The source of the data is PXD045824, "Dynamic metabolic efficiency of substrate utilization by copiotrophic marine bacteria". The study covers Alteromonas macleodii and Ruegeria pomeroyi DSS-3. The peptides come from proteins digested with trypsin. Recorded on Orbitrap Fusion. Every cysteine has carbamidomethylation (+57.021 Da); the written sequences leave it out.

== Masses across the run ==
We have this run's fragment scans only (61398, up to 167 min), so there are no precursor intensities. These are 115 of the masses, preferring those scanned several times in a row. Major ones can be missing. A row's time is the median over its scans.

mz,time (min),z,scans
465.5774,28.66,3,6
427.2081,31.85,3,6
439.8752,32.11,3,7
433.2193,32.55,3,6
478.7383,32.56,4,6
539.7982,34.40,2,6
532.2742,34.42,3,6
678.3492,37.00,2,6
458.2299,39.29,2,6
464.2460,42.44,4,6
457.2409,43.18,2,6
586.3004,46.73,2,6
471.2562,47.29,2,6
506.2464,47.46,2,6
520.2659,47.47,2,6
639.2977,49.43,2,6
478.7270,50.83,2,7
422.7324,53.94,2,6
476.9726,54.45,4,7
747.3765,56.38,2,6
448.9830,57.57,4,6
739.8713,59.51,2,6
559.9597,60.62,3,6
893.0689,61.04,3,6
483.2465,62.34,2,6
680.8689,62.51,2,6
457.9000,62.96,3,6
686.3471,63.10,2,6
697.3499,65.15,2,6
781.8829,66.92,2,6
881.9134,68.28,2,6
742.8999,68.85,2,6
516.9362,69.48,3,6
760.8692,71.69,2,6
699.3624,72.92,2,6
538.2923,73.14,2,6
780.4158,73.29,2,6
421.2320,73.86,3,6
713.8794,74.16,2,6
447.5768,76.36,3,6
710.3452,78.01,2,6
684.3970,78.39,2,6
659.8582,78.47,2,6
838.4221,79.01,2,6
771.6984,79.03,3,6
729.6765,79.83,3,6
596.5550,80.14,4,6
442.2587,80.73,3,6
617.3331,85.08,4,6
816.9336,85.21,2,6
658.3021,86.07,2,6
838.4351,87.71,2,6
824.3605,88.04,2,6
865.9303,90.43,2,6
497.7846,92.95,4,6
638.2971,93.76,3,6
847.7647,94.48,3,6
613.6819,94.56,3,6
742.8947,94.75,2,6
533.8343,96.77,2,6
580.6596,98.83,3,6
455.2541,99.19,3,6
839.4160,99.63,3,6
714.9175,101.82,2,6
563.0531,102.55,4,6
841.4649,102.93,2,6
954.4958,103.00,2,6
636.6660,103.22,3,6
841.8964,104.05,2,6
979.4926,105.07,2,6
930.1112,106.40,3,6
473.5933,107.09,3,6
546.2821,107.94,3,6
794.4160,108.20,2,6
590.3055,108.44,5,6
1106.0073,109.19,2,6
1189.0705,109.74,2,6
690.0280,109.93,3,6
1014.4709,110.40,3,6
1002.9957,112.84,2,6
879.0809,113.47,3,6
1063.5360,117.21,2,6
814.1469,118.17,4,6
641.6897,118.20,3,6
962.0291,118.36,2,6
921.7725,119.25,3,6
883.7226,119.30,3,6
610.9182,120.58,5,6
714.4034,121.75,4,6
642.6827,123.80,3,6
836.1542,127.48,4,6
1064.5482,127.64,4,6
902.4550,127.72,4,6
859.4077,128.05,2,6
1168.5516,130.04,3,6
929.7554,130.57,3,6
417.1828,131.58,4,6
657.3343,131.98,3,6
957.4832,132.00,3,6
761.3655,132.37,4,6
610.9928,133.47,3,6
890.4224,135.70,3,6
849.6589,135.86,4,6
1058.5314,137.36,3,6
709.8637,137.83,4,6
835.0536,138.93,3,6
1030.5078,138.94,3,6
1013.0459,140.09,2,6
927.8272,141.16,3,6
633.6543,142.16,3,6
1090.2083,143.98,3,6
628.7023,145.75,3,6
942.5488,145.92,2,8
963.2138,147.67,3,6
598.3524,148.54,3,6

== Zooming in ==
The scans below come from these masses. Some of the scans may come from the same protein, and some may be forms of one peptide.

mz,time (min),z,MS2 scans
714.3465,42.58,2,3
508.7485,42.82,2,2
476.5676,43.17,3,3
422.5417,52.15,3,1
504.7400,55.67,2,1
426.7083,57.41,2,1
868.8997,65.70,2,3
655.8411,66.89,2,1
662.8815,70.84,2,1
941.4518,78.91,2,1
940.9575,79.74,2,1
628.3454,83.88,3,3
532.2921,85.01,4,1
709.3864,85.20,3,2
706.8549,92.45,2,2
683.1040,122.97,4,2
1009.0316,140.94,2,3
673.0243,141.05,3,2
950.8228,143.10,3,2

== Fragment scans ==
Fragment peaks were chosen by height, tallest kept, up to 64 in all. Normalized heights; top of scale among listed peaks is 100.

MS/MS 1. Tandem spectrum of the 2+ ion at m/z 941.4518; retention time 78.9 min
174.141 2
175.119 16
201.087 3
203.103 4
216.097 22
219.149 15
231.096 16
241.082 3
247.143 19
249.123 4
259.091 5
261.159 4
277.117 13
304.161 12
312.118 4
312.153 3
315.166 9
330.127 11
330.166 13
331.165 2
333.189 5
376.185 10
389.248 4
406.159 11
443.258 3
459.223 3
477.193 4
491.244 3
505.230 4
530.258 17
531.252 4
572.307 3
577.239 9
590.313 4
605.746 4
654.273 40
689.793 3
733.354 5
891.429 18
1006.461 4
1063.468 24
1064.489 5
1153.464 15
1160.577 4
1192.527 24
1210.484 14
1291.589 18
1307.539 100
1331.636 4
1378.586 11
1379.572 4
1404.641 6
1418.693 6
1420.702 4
Marked peaks: 175.119 y1 | 333.189 y3 | 733.354 y8 | 891.429 y10 | 1006.461 y11 | 1063.468 y12 | 1192.527 y13 | 1291.589 y14 | 231.096 b2 | 330.166 b3 | 590.313 b5 | 312.153 b3-H2O | 459.223 b4-H2O | 572.307 b5-H2O | 1331.636 b14-H2O | 203.103 a2 | 216.097 int. SAG | 376.185 int. EVF
Candidate peptides:
1) TEVFLVEGDSAGGSAQTGR via the M+1 peak [0.99]
From: DNA gyrase subunit B (gyrB, Q5LWU8)

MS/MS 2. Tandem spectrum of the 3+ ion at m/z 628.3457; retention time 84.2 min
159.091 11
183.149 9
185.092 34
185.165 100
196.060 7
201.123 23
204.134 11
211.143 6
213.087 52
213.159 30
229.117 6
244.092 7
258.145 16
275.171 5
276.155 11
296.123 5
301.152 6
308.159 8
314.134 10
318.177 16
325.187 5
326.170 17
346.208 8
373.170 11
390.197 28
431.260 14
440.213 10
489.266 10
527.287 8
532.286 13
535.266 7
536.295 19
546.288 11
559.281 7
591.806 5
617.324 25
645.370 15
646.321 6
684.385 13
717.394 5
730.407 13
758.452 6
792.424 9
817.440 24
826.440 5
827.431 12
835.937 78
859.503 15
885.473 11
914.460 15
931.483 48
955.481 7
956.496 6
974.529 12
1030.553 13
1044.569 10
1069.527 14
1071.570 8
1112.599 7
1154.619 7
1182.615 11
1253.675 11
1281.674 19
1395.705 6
Marked peaks: 276.155 y2 | 390.197 y3 | 489.266 y4 | 1112.599 y10 | 684.385 y12 2+ | 792.424 y14 2+ | 835.937 y15 2+ | 885.473 y16 2+ | 213.159 b2 | 1281.674 b12 | 258.145 y2-H2O | 373.170 y3-NH3 | 827.431 y7-H2O | 185.165 a2 | 1253.675 a12
Candidate peptides:
1) LVSSEVRPAVENLVNEK [0.99]
From: DNA gyrase subunit B (gyrB, Q5LWU8)
Apparently also in the isolation window: DPINSLADLNGK (2+, m/z 628.83): 204.134 y2 | 213.087 b2 | 318.177 y3 | 326.170 b3 | 431.260 y4 | 440.213 b4 | 546.288 y5 | 617.324 y6 | 730.407 y7 | 817.440 y8 | 931.483 y9 | 1044.569 y10

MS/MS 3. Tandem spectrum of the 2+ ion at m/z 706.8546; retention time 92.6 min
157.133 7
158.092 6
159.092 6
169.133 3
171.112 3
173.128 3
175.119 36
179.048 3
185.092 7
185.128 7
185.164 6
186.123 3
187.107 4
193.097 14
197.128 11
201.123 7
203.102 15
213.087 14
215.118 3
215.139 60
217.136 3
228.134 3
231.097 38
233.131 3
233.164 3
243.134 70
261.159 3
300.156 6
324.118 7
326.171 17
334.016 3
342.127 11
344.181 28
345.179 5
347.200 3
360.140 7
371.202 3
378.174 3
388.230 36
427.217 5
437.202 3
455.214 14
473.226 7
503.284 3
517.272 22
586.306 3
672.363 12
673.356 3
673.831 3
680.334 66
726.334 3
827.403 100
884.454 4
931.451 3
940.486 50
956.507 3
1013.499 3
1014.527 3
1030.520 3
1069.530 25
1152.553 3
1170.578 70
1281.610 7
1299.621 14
Marked peaks: 175.119 y1 | 388.230 y4 | 517.272 y5 | 680.334 y6 | 827.403 y7 | 940.486 y8 | 1069.530 y9 | 1170.578 y10 | 1299.621 y11 | 243.134 b2 | 344.181 b3 | 473.226 b4 | 586.306 b5 | 158.092 y1-NH3 | 371.202 y4-NH3 | 1281.610 y11-H2O | 326.171 b3-H2O | 455.214 b4-H2O | 215.139 a2 | 203.102 int. ET-CO | 213.087 int. ET-H2O | 231.097 int. ET | 233.164 int. LF-CO | 261.159 int. LF | 342.127 int. ETE-H2O | 360.140 int. ETE
Candidate peptides:
1) IETELFYEGGVR [0.50]
2) LETELFYEGGVR [0.50]
The sequence fits with Ile and with Leu.
From: DNA gyrase subunit B (gyrB, Q5LWU8)

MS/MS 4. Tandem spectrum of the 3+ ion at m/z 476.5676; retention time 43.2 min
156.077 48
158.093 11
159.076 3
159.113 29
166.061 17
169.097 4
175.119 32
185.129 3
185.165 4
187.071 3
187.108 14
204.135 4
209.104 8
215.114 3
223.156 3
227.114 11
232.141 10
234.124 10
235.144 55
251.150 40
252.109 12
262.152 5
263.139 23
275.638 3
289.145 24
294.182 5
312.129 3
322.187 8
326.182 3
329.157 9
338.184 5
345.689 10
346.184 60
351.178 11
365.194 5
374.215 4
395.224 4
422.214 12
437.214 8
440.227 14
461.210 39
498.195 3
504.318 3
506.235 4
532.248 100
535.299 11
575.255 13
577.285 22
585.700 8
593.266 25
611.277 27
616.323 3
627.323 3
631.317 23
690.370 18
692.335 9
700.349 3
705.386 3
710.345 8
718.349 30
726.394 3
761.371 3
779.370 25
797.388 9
Marked peaks: 175.119 y1 | 232.141 y2 | 346.184 y3 | 461.210 y4 | 532.248 y5 | 631.317 y6 | 718.349 y7 | 251.150 b2 | 322.187 b3 | 437.214 b4 | 611.277 b6 | 710.345 b7 | 158.093 y1-NH3 | 215.114 y2-NH3 | 329.157 y3-NH3 | 506.235 b5-H2O | 593.266 b6-H2O | 692.335 b7-H2O | 779.370 b8-H2O | 223.156 a2 | 159.076 int. AD-CO | 159.113 int. SV-CO | 169.097 int. SV-H2O | 187.071 int. AD | 187.108 int. SV | 209.104 int. HA
Candidate peptides:
1) IHADSSVSVADNGR [0.99]
From: DNA gyrase subunit B (gyrB, Q5LWU8)

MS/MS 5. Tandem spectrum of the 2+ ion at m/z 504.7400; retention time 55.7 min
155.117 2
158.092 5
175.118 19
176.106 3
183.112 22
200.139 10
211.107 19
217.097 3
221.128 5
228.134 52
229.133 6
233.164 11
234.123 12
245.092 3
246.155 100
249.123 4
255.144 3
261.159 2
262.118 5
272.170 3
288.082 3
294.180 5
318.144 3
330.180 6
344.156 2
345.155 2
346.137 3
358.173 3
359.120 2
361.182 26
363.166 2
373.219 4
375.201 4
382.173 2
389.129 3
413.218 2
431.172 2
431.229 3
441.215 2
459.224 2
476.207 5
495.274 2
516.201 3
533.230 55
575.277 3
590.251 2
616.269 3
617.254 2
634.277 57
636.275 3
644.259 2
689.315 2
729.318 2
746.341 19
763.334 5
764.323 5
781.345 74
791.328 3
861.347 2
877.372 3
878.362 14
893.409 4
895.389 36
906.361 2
Marked peaks: 175.118 y1 | 246.155 y2 | 361.182 y3 | 476.207 y4 | 533.230 y5 | 634.277 y6 | 781.345 y7 | 895.389 y8 | 228.134 b2 | 375.201 b3 | 158.092 y1-NH3 | 344.156 y3-NH3 | 516.201 y5-NH3 | 616.269 y6-H2O | 617.254 y6-NH3 | 764.323 y7-NH3 | 382.173 y7-H2O 2+ | 877.372 y8-H2O | 878.362 y8-NH3 | 211.107 b2-NH3 | 358.173 b3-NH3 | 459.224 b4-NH3 | 200.139 a2 | 221.128 int. FT-CO | 234.123 int. NF-CO | 249.123 int. FT | 262.118 int. NF | 288.082 int. GDD | 345.155 int. NFT-H2O | 359.120 int. GDDA | 363.166 int. NFT | 389.129 int. TGDD
Candidate peptides:
1) INFTGDDAR [0.99]
From: DNA gyrase subunit B (gyrB, Q5LWU8)
Apparently also in the isolation window: LFGNSDTPR (2+, m/z 503.75): 261.159 b2 | 272.170 y2 | 373.219 y3 | 575.277 y5 | 689.315 y6 | 746.341 y7 | 893.409 y8

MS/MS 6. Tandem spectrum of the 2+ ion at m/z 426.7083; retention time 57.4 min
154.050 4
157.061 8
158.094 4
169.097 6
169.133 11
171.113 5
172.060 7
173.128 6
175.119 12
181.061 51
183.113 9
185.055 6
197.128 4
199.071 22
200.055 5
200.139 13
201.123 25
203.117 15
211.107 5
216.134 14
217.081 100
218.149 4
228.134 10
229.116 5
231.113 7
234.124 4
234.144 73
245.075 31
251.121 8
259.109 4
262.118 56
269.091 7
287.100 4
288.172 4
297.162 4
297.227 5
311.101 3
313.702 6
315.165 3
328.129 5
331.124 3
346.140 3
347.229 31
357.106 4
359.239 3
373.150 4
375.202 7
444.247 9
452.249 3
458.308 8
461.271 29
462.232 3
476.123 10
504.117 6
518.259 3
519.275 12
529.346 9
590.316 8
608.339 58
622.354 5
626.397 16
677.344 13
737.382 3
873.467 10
Marked peaks: 234.144 y2 | 347.229 y3 | 461.271 y4 | 608.339 y5 | 737.382 y6 | 245.075 b2 | 216.134 y2-H2O | 444.247 y4-NH3 | 217.081 a2 | 173.128 int. IS-CO | 183.113 int. IS-H2O | 200.139 int. NI-CO | 201.123 int. IS | 228.134 int. NI | 234.124 int. FN-CO | 262.118 int. FN | 315.165 int. NIS | 375.202 int. FNI | 462.232 int. FNIS
Candidate peptides:
1) DEFNISK [0.99]
From: DNA gyrase subunit B (gyrB, Q5LWU8)
Apparently also in the isolation window: FMKPVSAGDSIK (3+, m/z 427.23): 519.275 y5 | 590.316 y6 | 677.344 y7 | 873.467 y9

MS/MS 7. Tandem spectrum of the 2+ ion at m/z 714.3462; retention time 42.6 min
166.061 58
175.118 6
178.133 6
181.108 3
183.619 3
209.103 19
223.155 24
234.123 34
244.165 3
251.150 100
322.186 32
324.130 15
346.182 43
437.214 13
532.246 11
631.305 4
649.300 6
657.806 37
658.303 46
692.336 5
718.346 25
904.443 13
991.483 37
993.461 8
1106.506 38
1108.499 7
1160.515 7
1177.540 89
The same neutral mass as scan 4, at another charge. Shared peaks include scan 4's b2, b3, b4, y1, y3, y5 and y7.
Marked peaks: 175.118 y1 | 346.182 y3 | 532.246 y5 | 718.346 y7 | 904.443 y9 | 991.483 y10 | 1106.506 y11 | 1177.540 y12 | 657.806 y13 2+ | 251.150 b2 | 322.186 b3 | 437.214 b4 | 1160.515 y12-NH3 | 692.336 b7-H2O | 223.155 a2 | 181.108 int. HA-CO | 209.103 int. HA | 324.130 int. HAD | 658.303 y13 2+ M+1
Candidate peptides:
1) IHADSSVSVADNGR [0.99]
From: DNA gyrase subunit B (gyrB, Q5LWU8)

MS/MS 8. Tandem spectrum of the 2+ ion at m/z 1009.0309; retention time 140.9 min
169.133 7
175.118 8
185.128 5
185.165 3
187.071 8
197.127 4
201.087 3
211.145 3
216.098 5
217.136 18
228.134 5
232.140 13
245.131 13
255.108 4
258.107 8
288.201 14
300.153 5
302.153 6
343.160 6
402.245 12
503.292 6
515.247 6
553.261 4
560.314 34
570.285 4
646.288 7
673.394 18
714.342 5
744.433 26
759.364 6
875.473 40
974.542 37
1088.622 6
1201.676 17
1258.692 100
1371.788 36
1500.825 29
Marked peaks: 175.118 y1 | 232.140 y2 | 402.245 y4 | 503.292 y5 | 560.314 y6 | 673.394 y7 | 744.433 y8 | 875.473 y9 | 974.542 y10 | 1201.676 y12 | 1258.692 y13 | 1371.788 y14 | 1500.825 y15 | 245.131 b2 | 302.153 b3 | 646.288 b6 | 759.364 b7 | 217.136 a2 | 185.128 int. AL | 216.098 int. SQ | 228.134 int. NL | 258.107 int. QE | 300.153 int. EIG
Candidate peptides:
1) MLGSQEIGNLVMALGTGIGR [0.99]
From: DNA gyrase subunit B (gyrB, Q5LWU8)

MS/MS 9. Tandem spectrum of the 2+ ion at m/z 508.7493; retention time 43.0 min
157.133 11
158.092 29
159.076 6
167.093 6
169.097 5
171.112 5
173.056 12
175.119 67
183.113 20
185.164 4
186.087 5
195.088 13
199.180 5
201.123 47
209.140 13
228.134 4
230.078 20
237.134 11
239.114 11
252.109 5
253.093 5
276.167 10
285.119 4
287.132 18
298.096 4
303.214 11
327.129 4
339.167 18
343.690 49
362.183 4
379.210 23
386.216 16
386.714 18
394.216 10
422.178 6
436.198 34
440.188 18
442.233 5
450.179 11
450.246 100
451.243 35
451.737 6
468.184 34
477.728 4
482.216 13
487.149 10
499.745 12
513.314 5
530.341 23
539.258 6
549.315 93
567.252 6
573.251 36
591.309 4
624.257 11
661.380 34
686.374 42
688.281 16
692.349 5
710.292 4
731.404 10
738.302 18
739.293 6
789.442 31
Marked peaks: 175.119 y1 | 379.210 y3 | 450.246 y4 | 549.315 y5 | 686.374 y6 | 343.690 y6 2+ | 394.216 y7 2+ | 173.056 b2 | 230.078 b3 | 468.184 b5 | 567.252 b6 | 158.092 y1-NH3 | 362.183 y3-NH3 | 442.233 y9-H2O 2+ | 450.179 b5-H2O | 440.188 a5 | 539.258 a6 | 499.745 parent-H2O 2+ | 159.076 int. GT | 171.112 int. VA | 209.140 int. HV-CO | 228.134 int. VAG | 237.134 int. HV | 239.114 int. TH
Candidate peptides:
1) DGGTHVAGFR [0.99]
From: DNA gyrase subunit B (gyrB, Q5LWU8)

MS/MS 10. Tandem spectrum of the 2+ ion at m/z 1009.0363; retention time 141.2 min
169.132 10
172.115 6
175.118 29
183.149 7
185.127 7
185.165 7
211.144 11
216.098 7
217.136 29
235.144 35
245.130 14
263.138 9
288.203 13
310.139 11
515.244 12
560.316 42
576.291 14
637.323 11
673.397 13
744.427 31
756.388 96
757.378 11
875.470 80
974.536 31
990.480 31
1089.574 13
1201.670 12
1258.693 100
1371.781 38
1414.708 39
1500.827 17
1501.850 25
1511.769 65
Same precursor as scan 8 and at about the same time. Shared peaks include that scan's y7, y8, y9, y10, y12, y13, y14 and y15.
Marked peaks: 175.118 y1 | 560.316 y6 | 673.397 y7 | 744.427 y8 | 875.470 y9 | 974.536 y10 | 1201.670 y12 | 1258.693 y13 | 1371.781 y14 | 1500.827 y15 | 245.130 b2 | 217.136 a2 | 185.127 int. AL | 216.098 int. SQ
Candidate peptides:
1) MLGSQEIGNLVMALGTGIGR [0.90]
From: DNA gyrase subunit B (gyrB, Q5LWU8)

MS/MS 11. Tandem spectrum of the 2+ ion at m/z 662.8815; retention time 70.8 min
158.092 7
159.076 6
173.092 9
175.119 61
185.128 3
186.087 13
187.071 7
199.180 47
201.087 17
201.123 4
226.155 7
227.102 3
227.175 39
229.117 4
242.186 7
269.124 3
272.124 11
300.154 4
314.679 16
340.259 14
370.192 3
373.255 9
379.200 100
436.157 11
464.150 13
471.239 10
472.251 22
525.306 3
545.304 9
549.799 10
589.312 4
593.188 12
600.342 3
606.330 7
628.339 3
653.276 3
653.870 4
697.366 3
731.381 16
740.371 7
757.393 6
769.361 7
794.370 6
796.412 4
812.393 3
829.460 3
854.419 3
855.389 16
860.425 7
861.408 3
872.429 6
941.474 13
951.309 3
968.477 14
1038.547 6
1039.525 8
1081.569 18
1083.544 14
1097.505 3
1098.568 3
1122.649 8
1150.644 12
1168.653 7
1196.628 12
Marked peaks: 175.119 y1 | 472.251 y4 | 314.679 y5 2+ | 757.393 y6 | 379.200 y6 2+ | 872.429 y7 | 549.799 y9 2+ | 227.175 b2 | 340.259 b3 | 1150.644 b10 | 158.092 y1-NH3 | 740.371 y6-NH3 | 370.192 y6-H2O 2+ | 855.389 y7-NH3 | 968.477 y8-NH3 | 1081.569 y9-NH3 | 199.180 a2 | 1122.649 a10 | 653.870 parent-H2O 2+ | 173.092 int. AE-CO | 201.087 int. AE | 201.123 int. ID-CO | 229.117 int. ID
Candidate peptides:
1) IILIDERPAER [0.99]
From: DNA gyrase subunit B (gyrB, Q5LWU8)

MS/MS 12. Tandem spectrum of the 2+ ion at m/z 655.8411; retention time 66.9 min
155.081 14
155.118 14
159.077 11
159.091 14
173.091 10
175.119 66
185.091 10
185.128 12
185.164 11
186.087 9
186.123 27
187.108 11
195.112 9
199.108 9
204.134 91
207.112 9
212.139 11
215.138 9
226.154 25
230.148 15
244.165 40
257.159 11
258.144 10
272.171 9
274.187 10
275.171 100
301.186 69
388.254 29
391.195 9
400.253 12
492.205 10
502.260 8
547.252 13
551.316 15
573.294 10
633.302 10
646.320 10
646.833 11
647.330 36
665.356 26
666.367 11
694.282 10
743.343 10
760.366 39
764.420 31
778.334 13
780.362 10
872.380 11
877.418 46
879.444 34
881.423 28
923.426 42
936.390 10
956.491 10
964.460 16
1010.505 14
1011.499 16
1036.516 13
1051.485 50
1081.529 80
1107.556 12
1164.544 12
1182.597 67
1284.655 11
Marked peaks: 204.134 y2 | 275.171 y3 | 388.254 y4 | 551.316 y5 | 665.356 y6 | 764.420 y7 | 879.444 y8 | 1010.505 y9 | 1081.529 y10 | 1182.597 y11 | 230.148 b2 | 301.186 b3 | 547.252 b5 | 646.320 b6 | 760.366 b7 | 923.426 b8 | 1036.516 b9 | 1107.556 b10 | 186.123 y2-H2O | 187.108 y2-NH3 | 257.159 y3-H2O | 258.144 y3-NH3 | 212.139 b2-H2O | 743.343 b7-NH3 | 646.833 parent-H2O 2+ | 647.330 parent-NH3 2+ | 155.081 int. TA-H2O | 173.091 int. TA | 185.128 int. LA | 391.195 int. NYL | 492.205 int. DVNY
Candidate peptides:
1) KTAMDVNYLAGK [0.99]
From: DNA gyrase subunit B (gyrB, Q5LWU8)
Apparently also in the isolation window: TCSSPFMTPER (2+, m/z 656.79): 175.119 y1 | 502.260 y4 | 633.302 y5 | 877.418 y7 | 1051.485 y9

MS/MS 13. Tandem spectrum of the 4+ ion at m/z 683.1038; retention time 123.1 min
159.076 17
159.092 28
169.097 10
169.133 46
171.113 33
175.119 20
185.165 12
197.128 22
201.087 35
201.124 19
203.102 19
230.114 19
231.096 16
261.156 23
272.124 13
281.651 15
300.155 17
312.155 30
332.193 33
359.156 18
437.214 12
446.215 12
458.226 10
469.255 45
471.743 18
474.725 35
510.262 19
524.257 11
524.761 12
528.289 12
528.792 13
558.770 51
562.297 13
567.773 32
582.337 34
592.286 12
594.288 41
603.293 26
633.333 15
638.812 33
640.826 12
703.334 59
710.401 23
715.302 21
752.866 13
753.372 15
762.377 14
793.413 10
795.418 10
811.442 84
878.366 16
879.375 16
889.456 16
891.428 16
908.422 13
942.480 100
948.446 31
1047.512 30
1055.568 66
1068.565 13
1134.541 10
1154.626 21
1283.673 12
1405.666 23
Marked peaks: 261.156 y3 | 332.193 y4 | 469.255 y5 | 582.337 y6 | 710.401 y7 | 811.442 y8 | 942.480 y9 | 471.743 y9 2+ | 1055.568 y10 | 528.289 y10 2+ | 1154.626 y11 | 1283.673 y12 | 171.113 b2 | 633.333 y12-H2O 2+ | 230.114 int. SAA | 272.124 int. AAE | 300.155 int. AEV | 312.155 int. PVD | 359.156 int. SAAE | 437.214 int. DIHA | 562.297 int. PVDIH | 528.792 y10 2+ M+1
Candidate peptides:
1) GIPVDIHAEEGVSAAEVIMTQLHAGGK [0.90]
From: DNA gyrase subunit B (gyrB, Q5LWU8)

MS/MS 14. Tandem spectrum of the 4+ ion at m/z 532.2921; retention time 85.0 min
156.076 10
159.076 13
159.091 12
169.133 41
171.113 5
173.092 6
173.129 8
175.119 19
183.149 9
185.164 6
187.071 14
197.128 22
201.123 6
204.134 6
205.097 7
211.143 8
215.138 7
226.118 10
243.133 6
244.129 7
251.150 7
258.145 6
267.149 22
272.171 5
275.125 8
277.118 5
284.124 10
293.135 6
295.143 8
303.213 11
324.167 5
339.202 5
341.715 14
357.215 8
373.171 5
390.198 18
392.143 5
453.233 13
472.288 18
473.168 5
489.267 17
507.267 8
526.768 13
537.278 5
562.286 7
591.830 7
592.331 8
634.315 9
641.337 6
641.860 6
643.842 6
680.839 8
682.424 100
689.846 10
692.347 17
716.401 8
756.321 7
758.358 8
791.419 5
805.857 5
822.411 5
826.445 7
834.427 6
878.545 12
Marked peaks: 390.198 y3 | 489.267 y4 | 716.401 y6 | 244.129 b2 | 357.215 b3 | 591.830 b11 2+ | 258.145 y2-H2O | 373.171 y3-NH3 | 226.118 b2-H2O | 339.202 b3-H2O | 592.331 b11 2+ M+1
Candidate peptides:
1) DKLVSSEVRPAVENLVNEK [0.90]
From: DNA gyrase subunit B (gyrB, Q5LWU8)
Apparently also in the isolation window: GEPVPLPSLR (2+, m/z 532.81): 175.119 y1 | 187.071 b2 | 284.124 b3 | 472.288 y4 | 682.424 y6 | 878.545 y8

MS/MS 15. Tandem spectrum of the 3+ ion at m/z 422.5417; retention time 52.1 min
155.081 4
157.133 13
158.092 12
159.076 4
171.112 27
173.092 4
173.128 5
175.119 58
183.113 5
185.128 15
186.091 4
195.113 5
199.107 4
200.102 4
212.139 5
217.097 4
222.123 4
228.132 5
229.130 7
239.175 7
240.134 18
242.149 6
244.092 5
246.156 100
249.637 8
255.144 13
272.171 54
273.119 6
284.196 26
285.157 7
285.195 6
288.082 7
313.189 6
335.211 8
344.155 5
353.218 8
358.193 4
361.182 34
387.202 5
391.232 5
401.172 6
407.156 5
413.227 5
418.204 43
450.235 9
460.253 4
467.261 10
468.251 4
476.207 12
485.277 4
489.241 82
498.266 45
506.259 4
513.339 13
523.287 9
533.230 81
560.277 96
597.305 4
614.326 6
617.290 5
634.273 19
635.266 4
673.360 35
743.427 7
Against scan 5, the neutral mass is about 257.14 Da heavier. Recurring here: scan 5's y1, y2, y3, y4, y5 and y6.
Marked peaks: 175.119 y1 | 246.156 y2 | 361.182 y3 | 476.207 y4 | 533.230 y5 | 634.273 y6 | 158.092 y1-NH3 | 229.130 y2-NH3 | 344.155 y3-NH3 | 560.277 y10-NH3 2+ | 240.134 b2-H2O | 353.218 b3-H2O | 467.261 b4-H2O | 614.326 b5-H2O | 358.193 b6-H2O 2+ | 159.076 int. TG | 228.132 int. IN | 288.082 int. GDD
Candidate peptides:
1) EKINFTGDDAR [0.99]
From: DNA gyrase subunit B (gyrB, Q5LWU8)

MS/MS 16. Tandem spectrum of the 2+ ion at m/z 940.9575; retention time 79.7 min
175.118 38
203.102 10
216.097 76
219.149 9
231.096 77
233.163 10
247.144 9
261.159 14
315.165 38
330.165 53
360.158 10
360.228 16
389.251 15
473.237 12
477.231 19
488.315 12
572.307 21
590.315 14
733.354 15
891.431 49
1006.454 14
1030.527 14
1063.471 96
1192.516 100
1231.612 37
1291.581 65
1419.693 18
Marked peaks: 175.118 y1 | 733.354 y8 | 891.431 y10 | 1006.454 y11 | 1063.471 y12 | 1192.516 y13 | 1291.581 y14 | 231.096 b2 | 330.165 b3 | 477.231 b4 | 590.315 b5 | 572.307 b5-H2O | 203.102 a2 | 216.097 int. SAG | 219.149 int. VF-CO | 233.163 int. FL-CO | 247.144 int. VF | 261.159 int. FL | 360.228 int. VFL
Candidate peptides:
1) TEVFLVEGDSAGGSAQTGR [0.90]
From: DNA gyrase subunit B (gyrB, Q5LWU8)

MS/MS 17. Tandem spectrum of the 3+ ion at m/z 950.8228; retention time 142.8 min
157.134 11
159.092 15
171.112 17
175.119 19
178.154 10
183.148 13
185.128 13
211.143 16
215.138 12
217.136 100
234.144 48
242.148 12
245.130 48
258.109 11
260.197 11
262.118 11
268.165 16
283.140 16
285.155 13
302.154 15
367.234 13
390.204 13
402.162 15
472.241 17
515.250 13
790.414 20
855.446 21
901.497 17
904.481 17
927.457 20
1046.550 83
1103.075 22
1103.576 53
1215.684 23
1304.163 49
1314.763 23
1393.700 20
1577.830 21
Compared with scan 10, the neutral mass is about 833.39 Da heavier. Recurring here: that scan's b2. Moved by the same mass: that scan's y6 to 1393.700 (y13 here), y8 to 1577.830 (y15 here).
Marked peaks: 234.144 y2 | 1393.700 y13 | 1577.830 y15 | 904.481 y17 2+ | 1046.550 y20 2+ | 1103.075 y21 2+ | 245.130 b2 | 302.154 b3 | 217.136 a2 | 157.134 int. AL-CO | 171.112 int. LG | 185.128 int. AL | 242.148 int. ALG | 258.109 int. QE | 262.118 int. FN | 285.155 int. IGN | 402.162 int. GSQE | 1103.576 y21 2+ M+1
Candidate peptides:
1) MLGSQEIGNLVMALGTGIGRDEFNISK [0.90]
From: DNA gyrase subunit B (gyrB, Q5LWU8)

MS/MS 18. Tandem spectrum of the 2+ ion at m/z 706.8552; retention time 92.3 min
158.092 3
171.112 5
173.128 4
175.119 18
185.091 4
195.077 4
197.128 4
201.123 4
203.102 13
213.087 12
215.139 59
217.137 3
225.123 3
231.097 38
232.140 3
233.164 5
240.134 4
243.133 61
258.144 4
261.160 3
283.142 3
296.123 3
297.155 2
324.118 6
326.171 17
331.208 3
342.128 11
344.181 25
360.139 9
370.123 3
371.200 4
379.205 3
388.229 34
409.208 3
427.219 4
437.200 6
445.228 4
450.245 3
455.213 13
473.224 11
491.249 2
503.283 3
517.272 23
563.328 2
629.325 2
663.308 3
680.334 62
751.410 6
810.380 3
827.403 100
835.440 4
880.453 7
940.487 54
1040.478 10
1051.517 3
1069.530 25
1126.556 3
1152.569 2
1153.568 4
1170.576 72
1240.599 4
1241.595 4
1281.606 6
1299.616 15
Marked peaks: 175.119 y1 | 331.208 y3 | 388.229 y4 | 517.272 y5 | 680.334 y6 | 827.403 y7 | 940.487 y8 | 1069.530 y9 | 1170.576 y10 | 1299.616 y11 | 243.133 b2 | 344.181 b3 | 473.224 b4 | 158.092 y1-NH3 | 371.200 y4-NH3 | 663.308 y6-NH3 | 810.380 y7-NH3 | 1051.517 y9-H2O | 1152.569 y10-H2O | 1281.606 y11-H2O | 225.123 b2-H2O | 326.171 b3-H2O | 455.213 b4-H2O | 215.139 a2 | 445.228 a4 | 203.102 int. ET-CO | 213.087 int. ET-H2O | 231.097 int. ET | 233.164 int. LF-CO | 261.160 int. LF | 342.128 int. ETE-H2O | 360.139 int. ETE | 491.249 int. TELF
Candidate peptides:
1) IETELFYEGGVR [0.50]
2) LETELFYEGGVR [0.50]
The sequence fits with Ile and with Leu.
From: DNA gyrase subunit B (gyrB, Q5LWU8)

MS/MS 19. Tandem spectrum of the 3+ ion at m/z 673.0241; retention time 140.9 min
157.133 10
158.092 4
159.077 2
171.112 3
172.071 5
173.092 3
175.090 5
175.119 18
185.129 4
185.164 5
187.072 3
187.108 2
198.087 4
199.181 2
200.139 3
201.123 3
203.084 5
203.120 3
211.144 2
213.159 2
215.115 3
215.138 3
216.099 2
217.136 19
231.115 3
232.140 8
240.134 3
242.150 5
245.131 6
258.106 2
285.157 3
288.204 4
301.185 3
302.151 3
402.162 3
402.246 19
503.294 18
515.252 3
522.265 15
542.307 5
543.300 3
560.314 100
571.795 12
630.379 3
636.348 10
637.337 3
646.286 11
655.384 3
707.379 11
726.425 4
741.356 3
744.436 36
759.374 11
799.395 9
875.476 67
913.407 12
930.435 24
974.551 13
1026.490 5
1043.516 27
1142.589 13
The same neutral mass as scan 8, at another charge and at about the same time. The peaks in common include that scan's y1, y2, y4, y5, y6, y8, y9 and y10.
Marked peaks: 175.119 y1 | 232.140 y2 | 402.246 y4 | 503.294 y5 | 560.314 y6 | 744.436 y8 | 875.476 y9 | 974.551 y10 | 245.131 b2 | 302.151 b3 | 646.286 b6 | 759.374 b7 | 930.435 b9 | 1043.516 b10 | 1142.589 b11 | 158.092 y1-NH3 | 215.115 y2-NH3 | 542.307 y6-H2O | 655.384 y7-H2O | 726.425 y8-H2O | 741.356 b7-H2O | 913.407 b9-NH3 | 1026.490 b10-NH3 | 217.136 a2 | 157.133 int. AL-CO | 159.077 int. GT | 171.112 int. LG | 172.071 int. GN | 175.090 int. MA-CO | 185.129 int. AL | 185.164 int. LV-CO | 198.087 int. SQ-H2O | 203.084 int. MA | 203.120 int. VM-CO | 213.159 int. LV | 216.099 int. SQ | 231.115 int. VM | 242.150 int. ALG | 258.106 int. QE | 285.157 int. IGN | 402.162 int. GSQE
Candidate peptides:
1) MLGSQEIGNLVMALGTGIGR [0.99]
From: DNA gyrase subunit B (gyrB, Q5LWU8)

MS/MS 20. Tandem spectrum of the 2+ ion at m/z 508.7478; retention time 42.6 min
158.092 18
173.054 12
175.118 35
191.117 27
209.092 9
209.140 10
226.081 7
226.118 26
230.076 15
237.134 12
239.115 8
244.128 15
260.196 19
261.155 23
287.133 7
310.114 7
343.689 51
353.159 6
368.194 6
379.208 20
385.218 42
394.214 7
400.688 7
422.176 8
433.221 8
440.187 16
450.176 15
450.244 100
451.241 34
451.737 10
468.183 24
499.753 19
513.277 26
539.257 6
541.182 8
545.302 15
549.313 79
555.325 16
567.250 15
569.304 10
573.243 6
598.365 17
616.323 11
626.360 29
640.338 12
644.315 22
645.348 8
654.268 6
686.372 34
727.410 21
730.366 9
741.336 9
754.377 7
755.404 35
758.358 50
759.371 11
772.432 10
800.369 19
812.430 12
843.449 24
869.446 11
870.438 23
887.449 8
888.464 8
Same precursor as scan 9 and at about the same time. Recurring here: scan 9's b6, y1, y3, y4, y5, y6, y6 2+ and y7 2+.
Marked peaks: 175.118 y1 | 379.208 y3 | 450.244 y4 | 549.313 y5 | 686.372 y6 | 343.689 y6 2+ | 394.214 y7 2+ | 173.054 b2 | 230.076 b3 | 468.183 b5 | 567.250 b6 | 158.092 y1-NH3 | 433.221 y4-NH3 | 450.176 b5-H2O | 440.187 a5 | 539.257 a6 | 209.140 int. HV-CO | 237.134 int. HV | 239.115 int. TH | 353.159 int. GGTH
Candidate peptides:
1) DGGTHVAGFR [0.99]
From: DNA gyrase subunit B (gyrB, Q5LWU8)
Apparently also in the isolation window: RLDLGAENK (2+, m/z 508.28): 261.155 y2 | 385.218 b3 | 555.325 b5 | 626.360 b6 | 755.404 b7 | 869.446 b8

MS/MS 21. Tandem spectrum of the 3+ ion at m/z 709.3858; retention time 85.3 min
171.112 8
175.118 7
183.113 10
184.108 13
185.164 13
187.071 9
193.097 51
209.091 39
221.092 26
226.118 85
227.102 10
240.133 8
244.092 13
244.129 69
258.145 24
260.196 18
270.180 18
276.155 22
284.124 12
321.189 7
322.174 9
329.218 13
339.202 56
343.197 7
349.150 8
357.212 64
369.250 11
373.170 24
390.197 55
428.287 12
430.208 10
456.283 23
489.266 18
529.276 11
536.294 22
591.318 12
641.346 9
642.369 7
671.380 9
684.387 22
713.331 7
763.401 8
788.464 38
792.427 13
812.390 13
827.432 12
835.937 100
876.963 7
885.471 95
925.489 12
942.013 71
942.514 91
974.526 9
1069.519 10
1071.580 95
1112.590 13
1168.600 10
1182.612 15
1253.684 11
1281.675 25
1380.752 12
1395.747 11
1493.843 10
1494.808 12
The same neutral mass as scan 14, at another charge and at about the same time. The peaks in common include that scan's b2, b3, y3 and y4.
Marked peaks: 276.155 y2 | 390.197 y3 | 489.266 y4 | 1112.590 y10 | 684.387 y12 2+ | 792.427 y14 2+ | 835.937 y15 2+ | 885.471 y16 2+ | 942.013 y17 2+ | 244.129 b2 | 357.212 b3 | 456.283 b4 | 258.145 y2-H2O | 373.170 y3-NH3 | 876.963 y16-NH3 2+ | 226.118 b2-H2O | 227.102 b2-NH3 | 339.202 b3-H2O | 329.218 a3 | 428.287 a4 | 171.112 int. AV | 244.092 int. EN | 942.514 y17 2+ M+1
Candidate peptides:
1) DKLVSSEVRPAVENLVNEK [0.99]
From: DNA gyrase subunit B (gyrB, Q5LWU8)
Apparently also in the isolation window: GYQPGEPNFAVIK (2+, m/z 710.36): 221.092 b2 | 260.196 y2 | 349.150 b3 | 788.464 y7 | 974.526 y9 | 1071.580 y10

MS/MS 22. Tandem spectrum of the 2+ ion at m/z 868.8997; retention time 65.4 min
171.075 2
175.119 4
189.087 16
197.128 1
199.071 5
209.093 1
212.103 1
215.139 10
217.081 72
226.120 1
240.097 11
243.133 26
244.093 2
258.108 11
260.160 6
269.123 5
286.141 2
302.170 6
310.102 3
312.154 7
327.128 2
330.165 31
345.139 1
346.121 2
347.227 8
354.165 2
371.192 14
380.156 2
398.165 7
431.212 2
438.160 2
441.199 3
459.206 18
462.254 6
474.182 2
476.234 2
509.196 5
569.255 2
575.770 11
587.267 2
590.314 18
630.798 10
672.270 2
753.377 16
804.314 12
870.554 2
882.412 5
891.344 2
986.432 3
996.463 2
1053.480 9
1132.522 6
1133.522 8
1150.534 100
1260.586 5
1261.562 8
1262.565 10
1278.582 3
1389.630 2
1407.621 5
Marked peaks: 347.227 y3 | 462.254 y4 | 590.314 y6 | 753.377 y7 | 882.412 y8 | 996.463 y9 | 1053.480 y10 | 1150.534 y11 | 575.770 y11 2+ | 1278.582 y12 | 1407.621 y13 | 217.081 b2 | 330.165 b3 | 459.206 b4 | 587.267 b5 | 1132.522 y11-H2O | 1260.586 y12-H2O | 1261.562 y12-NH3 | 630.798 y12-H2O 2+ | 1389.630 y13-H2O | 199.071 b2-H2O | 312.154 b3-H2O | 441.199 b4-H2O | 569.255 b5-H2O | 189.087 a2 | 302.170 a3 | 431.212 a4 | 215.139 int. EI-CO | 226.120 int. QP | 240.097 int. EQ-H2O | 243.133 int. EI | 244.093 int. NE | 258.108 int. EQ | 269.123 int. PGN | 371.192 int. IEQ | 398.165 int. PGNE | 1133.522 y11-H2O M+1 | 1262.565 y12-NH3 M+1
Candidate peptides:
1) SEIEQPGNEYGADSIK [0.99]
From: DNA gyrase subunit B (gyrB, Q5LWU8)

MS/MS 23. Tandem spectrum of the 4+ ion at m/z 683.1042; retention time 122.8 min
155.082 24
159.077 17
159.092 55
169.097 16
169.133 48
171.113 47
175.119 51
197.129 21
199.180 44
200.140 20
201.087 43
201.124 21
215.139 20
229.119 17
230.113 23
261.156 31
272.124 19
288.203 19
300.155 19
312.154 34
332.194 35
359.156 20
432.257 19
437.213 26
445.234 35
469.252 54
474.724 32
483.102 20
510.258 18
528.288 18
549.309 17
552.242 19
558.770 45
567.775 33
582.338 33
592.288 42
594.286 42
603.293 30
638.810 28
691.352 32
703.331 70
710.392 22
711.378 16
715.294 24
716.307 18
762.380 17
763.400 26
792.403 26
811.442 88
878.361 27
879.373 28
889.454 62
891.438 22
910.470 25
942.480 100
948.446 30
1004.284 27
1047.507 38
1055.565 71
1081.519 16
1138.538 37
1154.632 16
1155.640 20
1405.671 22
The same precursor as scan 13 and at about the same time. Recurring here: scan 13's y5, y6, y7, y8, y9, y10, y10 2+ and y11.
Marked peaks: 261.156 y3 | 332.194 y4 | 469.252 y5 | 582.338 y6 | 710.392 y7 | 811.442 y8 | 942.480 y9 | 1055.565 y10 | 528.288 y10 2+ | 1154.632 y11 | 171.113 b2 | 910.470 parent 3+ | 230.113 int. SAA | 272.124 int. AAE | 300.155 int. AEV | 312.154 int. PVD | 359.156 int. SAAE | 437.213 int. DIHA | 1155.640 y11 M+1
Candidate peptides:
1) GIPVDIHAEEGVSAAEVIMTQLHAGGK [0.90]
From: DNA gyrase subunit B (gyrB, Q5LWU8)

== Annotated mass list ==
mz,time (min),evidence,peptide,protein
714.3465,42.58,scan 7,IHADSSVSVADNGR,gyrB
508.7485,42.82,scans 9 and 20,DGGTHVAGFR,gyrB
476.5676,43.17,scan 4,IHADSSVSVADNGR,gyrB
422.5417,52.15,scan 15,EKINFTGDDAR,gyrB
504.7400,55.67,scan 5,INFTGDDAR,gyrB
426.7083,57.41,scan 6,DEFNISK,gyrB
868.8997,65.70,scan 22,SEIEQPGNEYGADSIK,gyrB
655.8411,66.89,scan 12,KTAMDVNYLAGK,gyrB
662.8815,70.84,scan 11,IILIDERPAER,gyrB
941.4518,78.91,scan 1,TEVFLVEGDSAGGSAQTGR via the M+1 peak,gyrB
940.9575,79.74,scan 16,TEVFLVEGDSAGGSAQTGR,gyrB
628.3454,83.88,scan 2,LVSSEVRPAVENLVNEK,gyrB
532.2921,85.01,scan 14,DKLVSSEVRPAVENLVNEK,gyrB
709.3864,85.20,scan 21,DKLVSSEVRPAVENLVNEK,gyrB
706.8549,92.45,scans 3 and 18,IETELFYEGGVR (I or L uncertain),gyrB
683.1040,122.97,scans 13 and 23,GIPVDIHAEEGVSAAEVIMTQLHAGGK,gyrB
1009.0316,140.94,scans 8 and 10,MLGSQEIGNLVMALGTGIGR,gyrB
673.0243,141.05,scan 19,MLGSQEIGNLVMALGTGIGR,gyrB
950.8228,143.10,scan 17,MLGSQEIGNLVMALGTGIGRDEFNISK,gyrB

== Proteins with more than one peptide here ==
- Scans 1, 2, 3, 4, 5, 6, 7, 8, 9, 10, 11, 12, 13, 14, 15, 16, 17, 18, 19, 20, 21, 22 and 23: 15 peptides of DNA gyrase subunit B (gyrB, Q5LWU8). These scans cover residues 2-17, 69-109, 209-231, 285-294, 314-324, 346-364, 403-414, 426-444 and 469-495 of its 805 residues.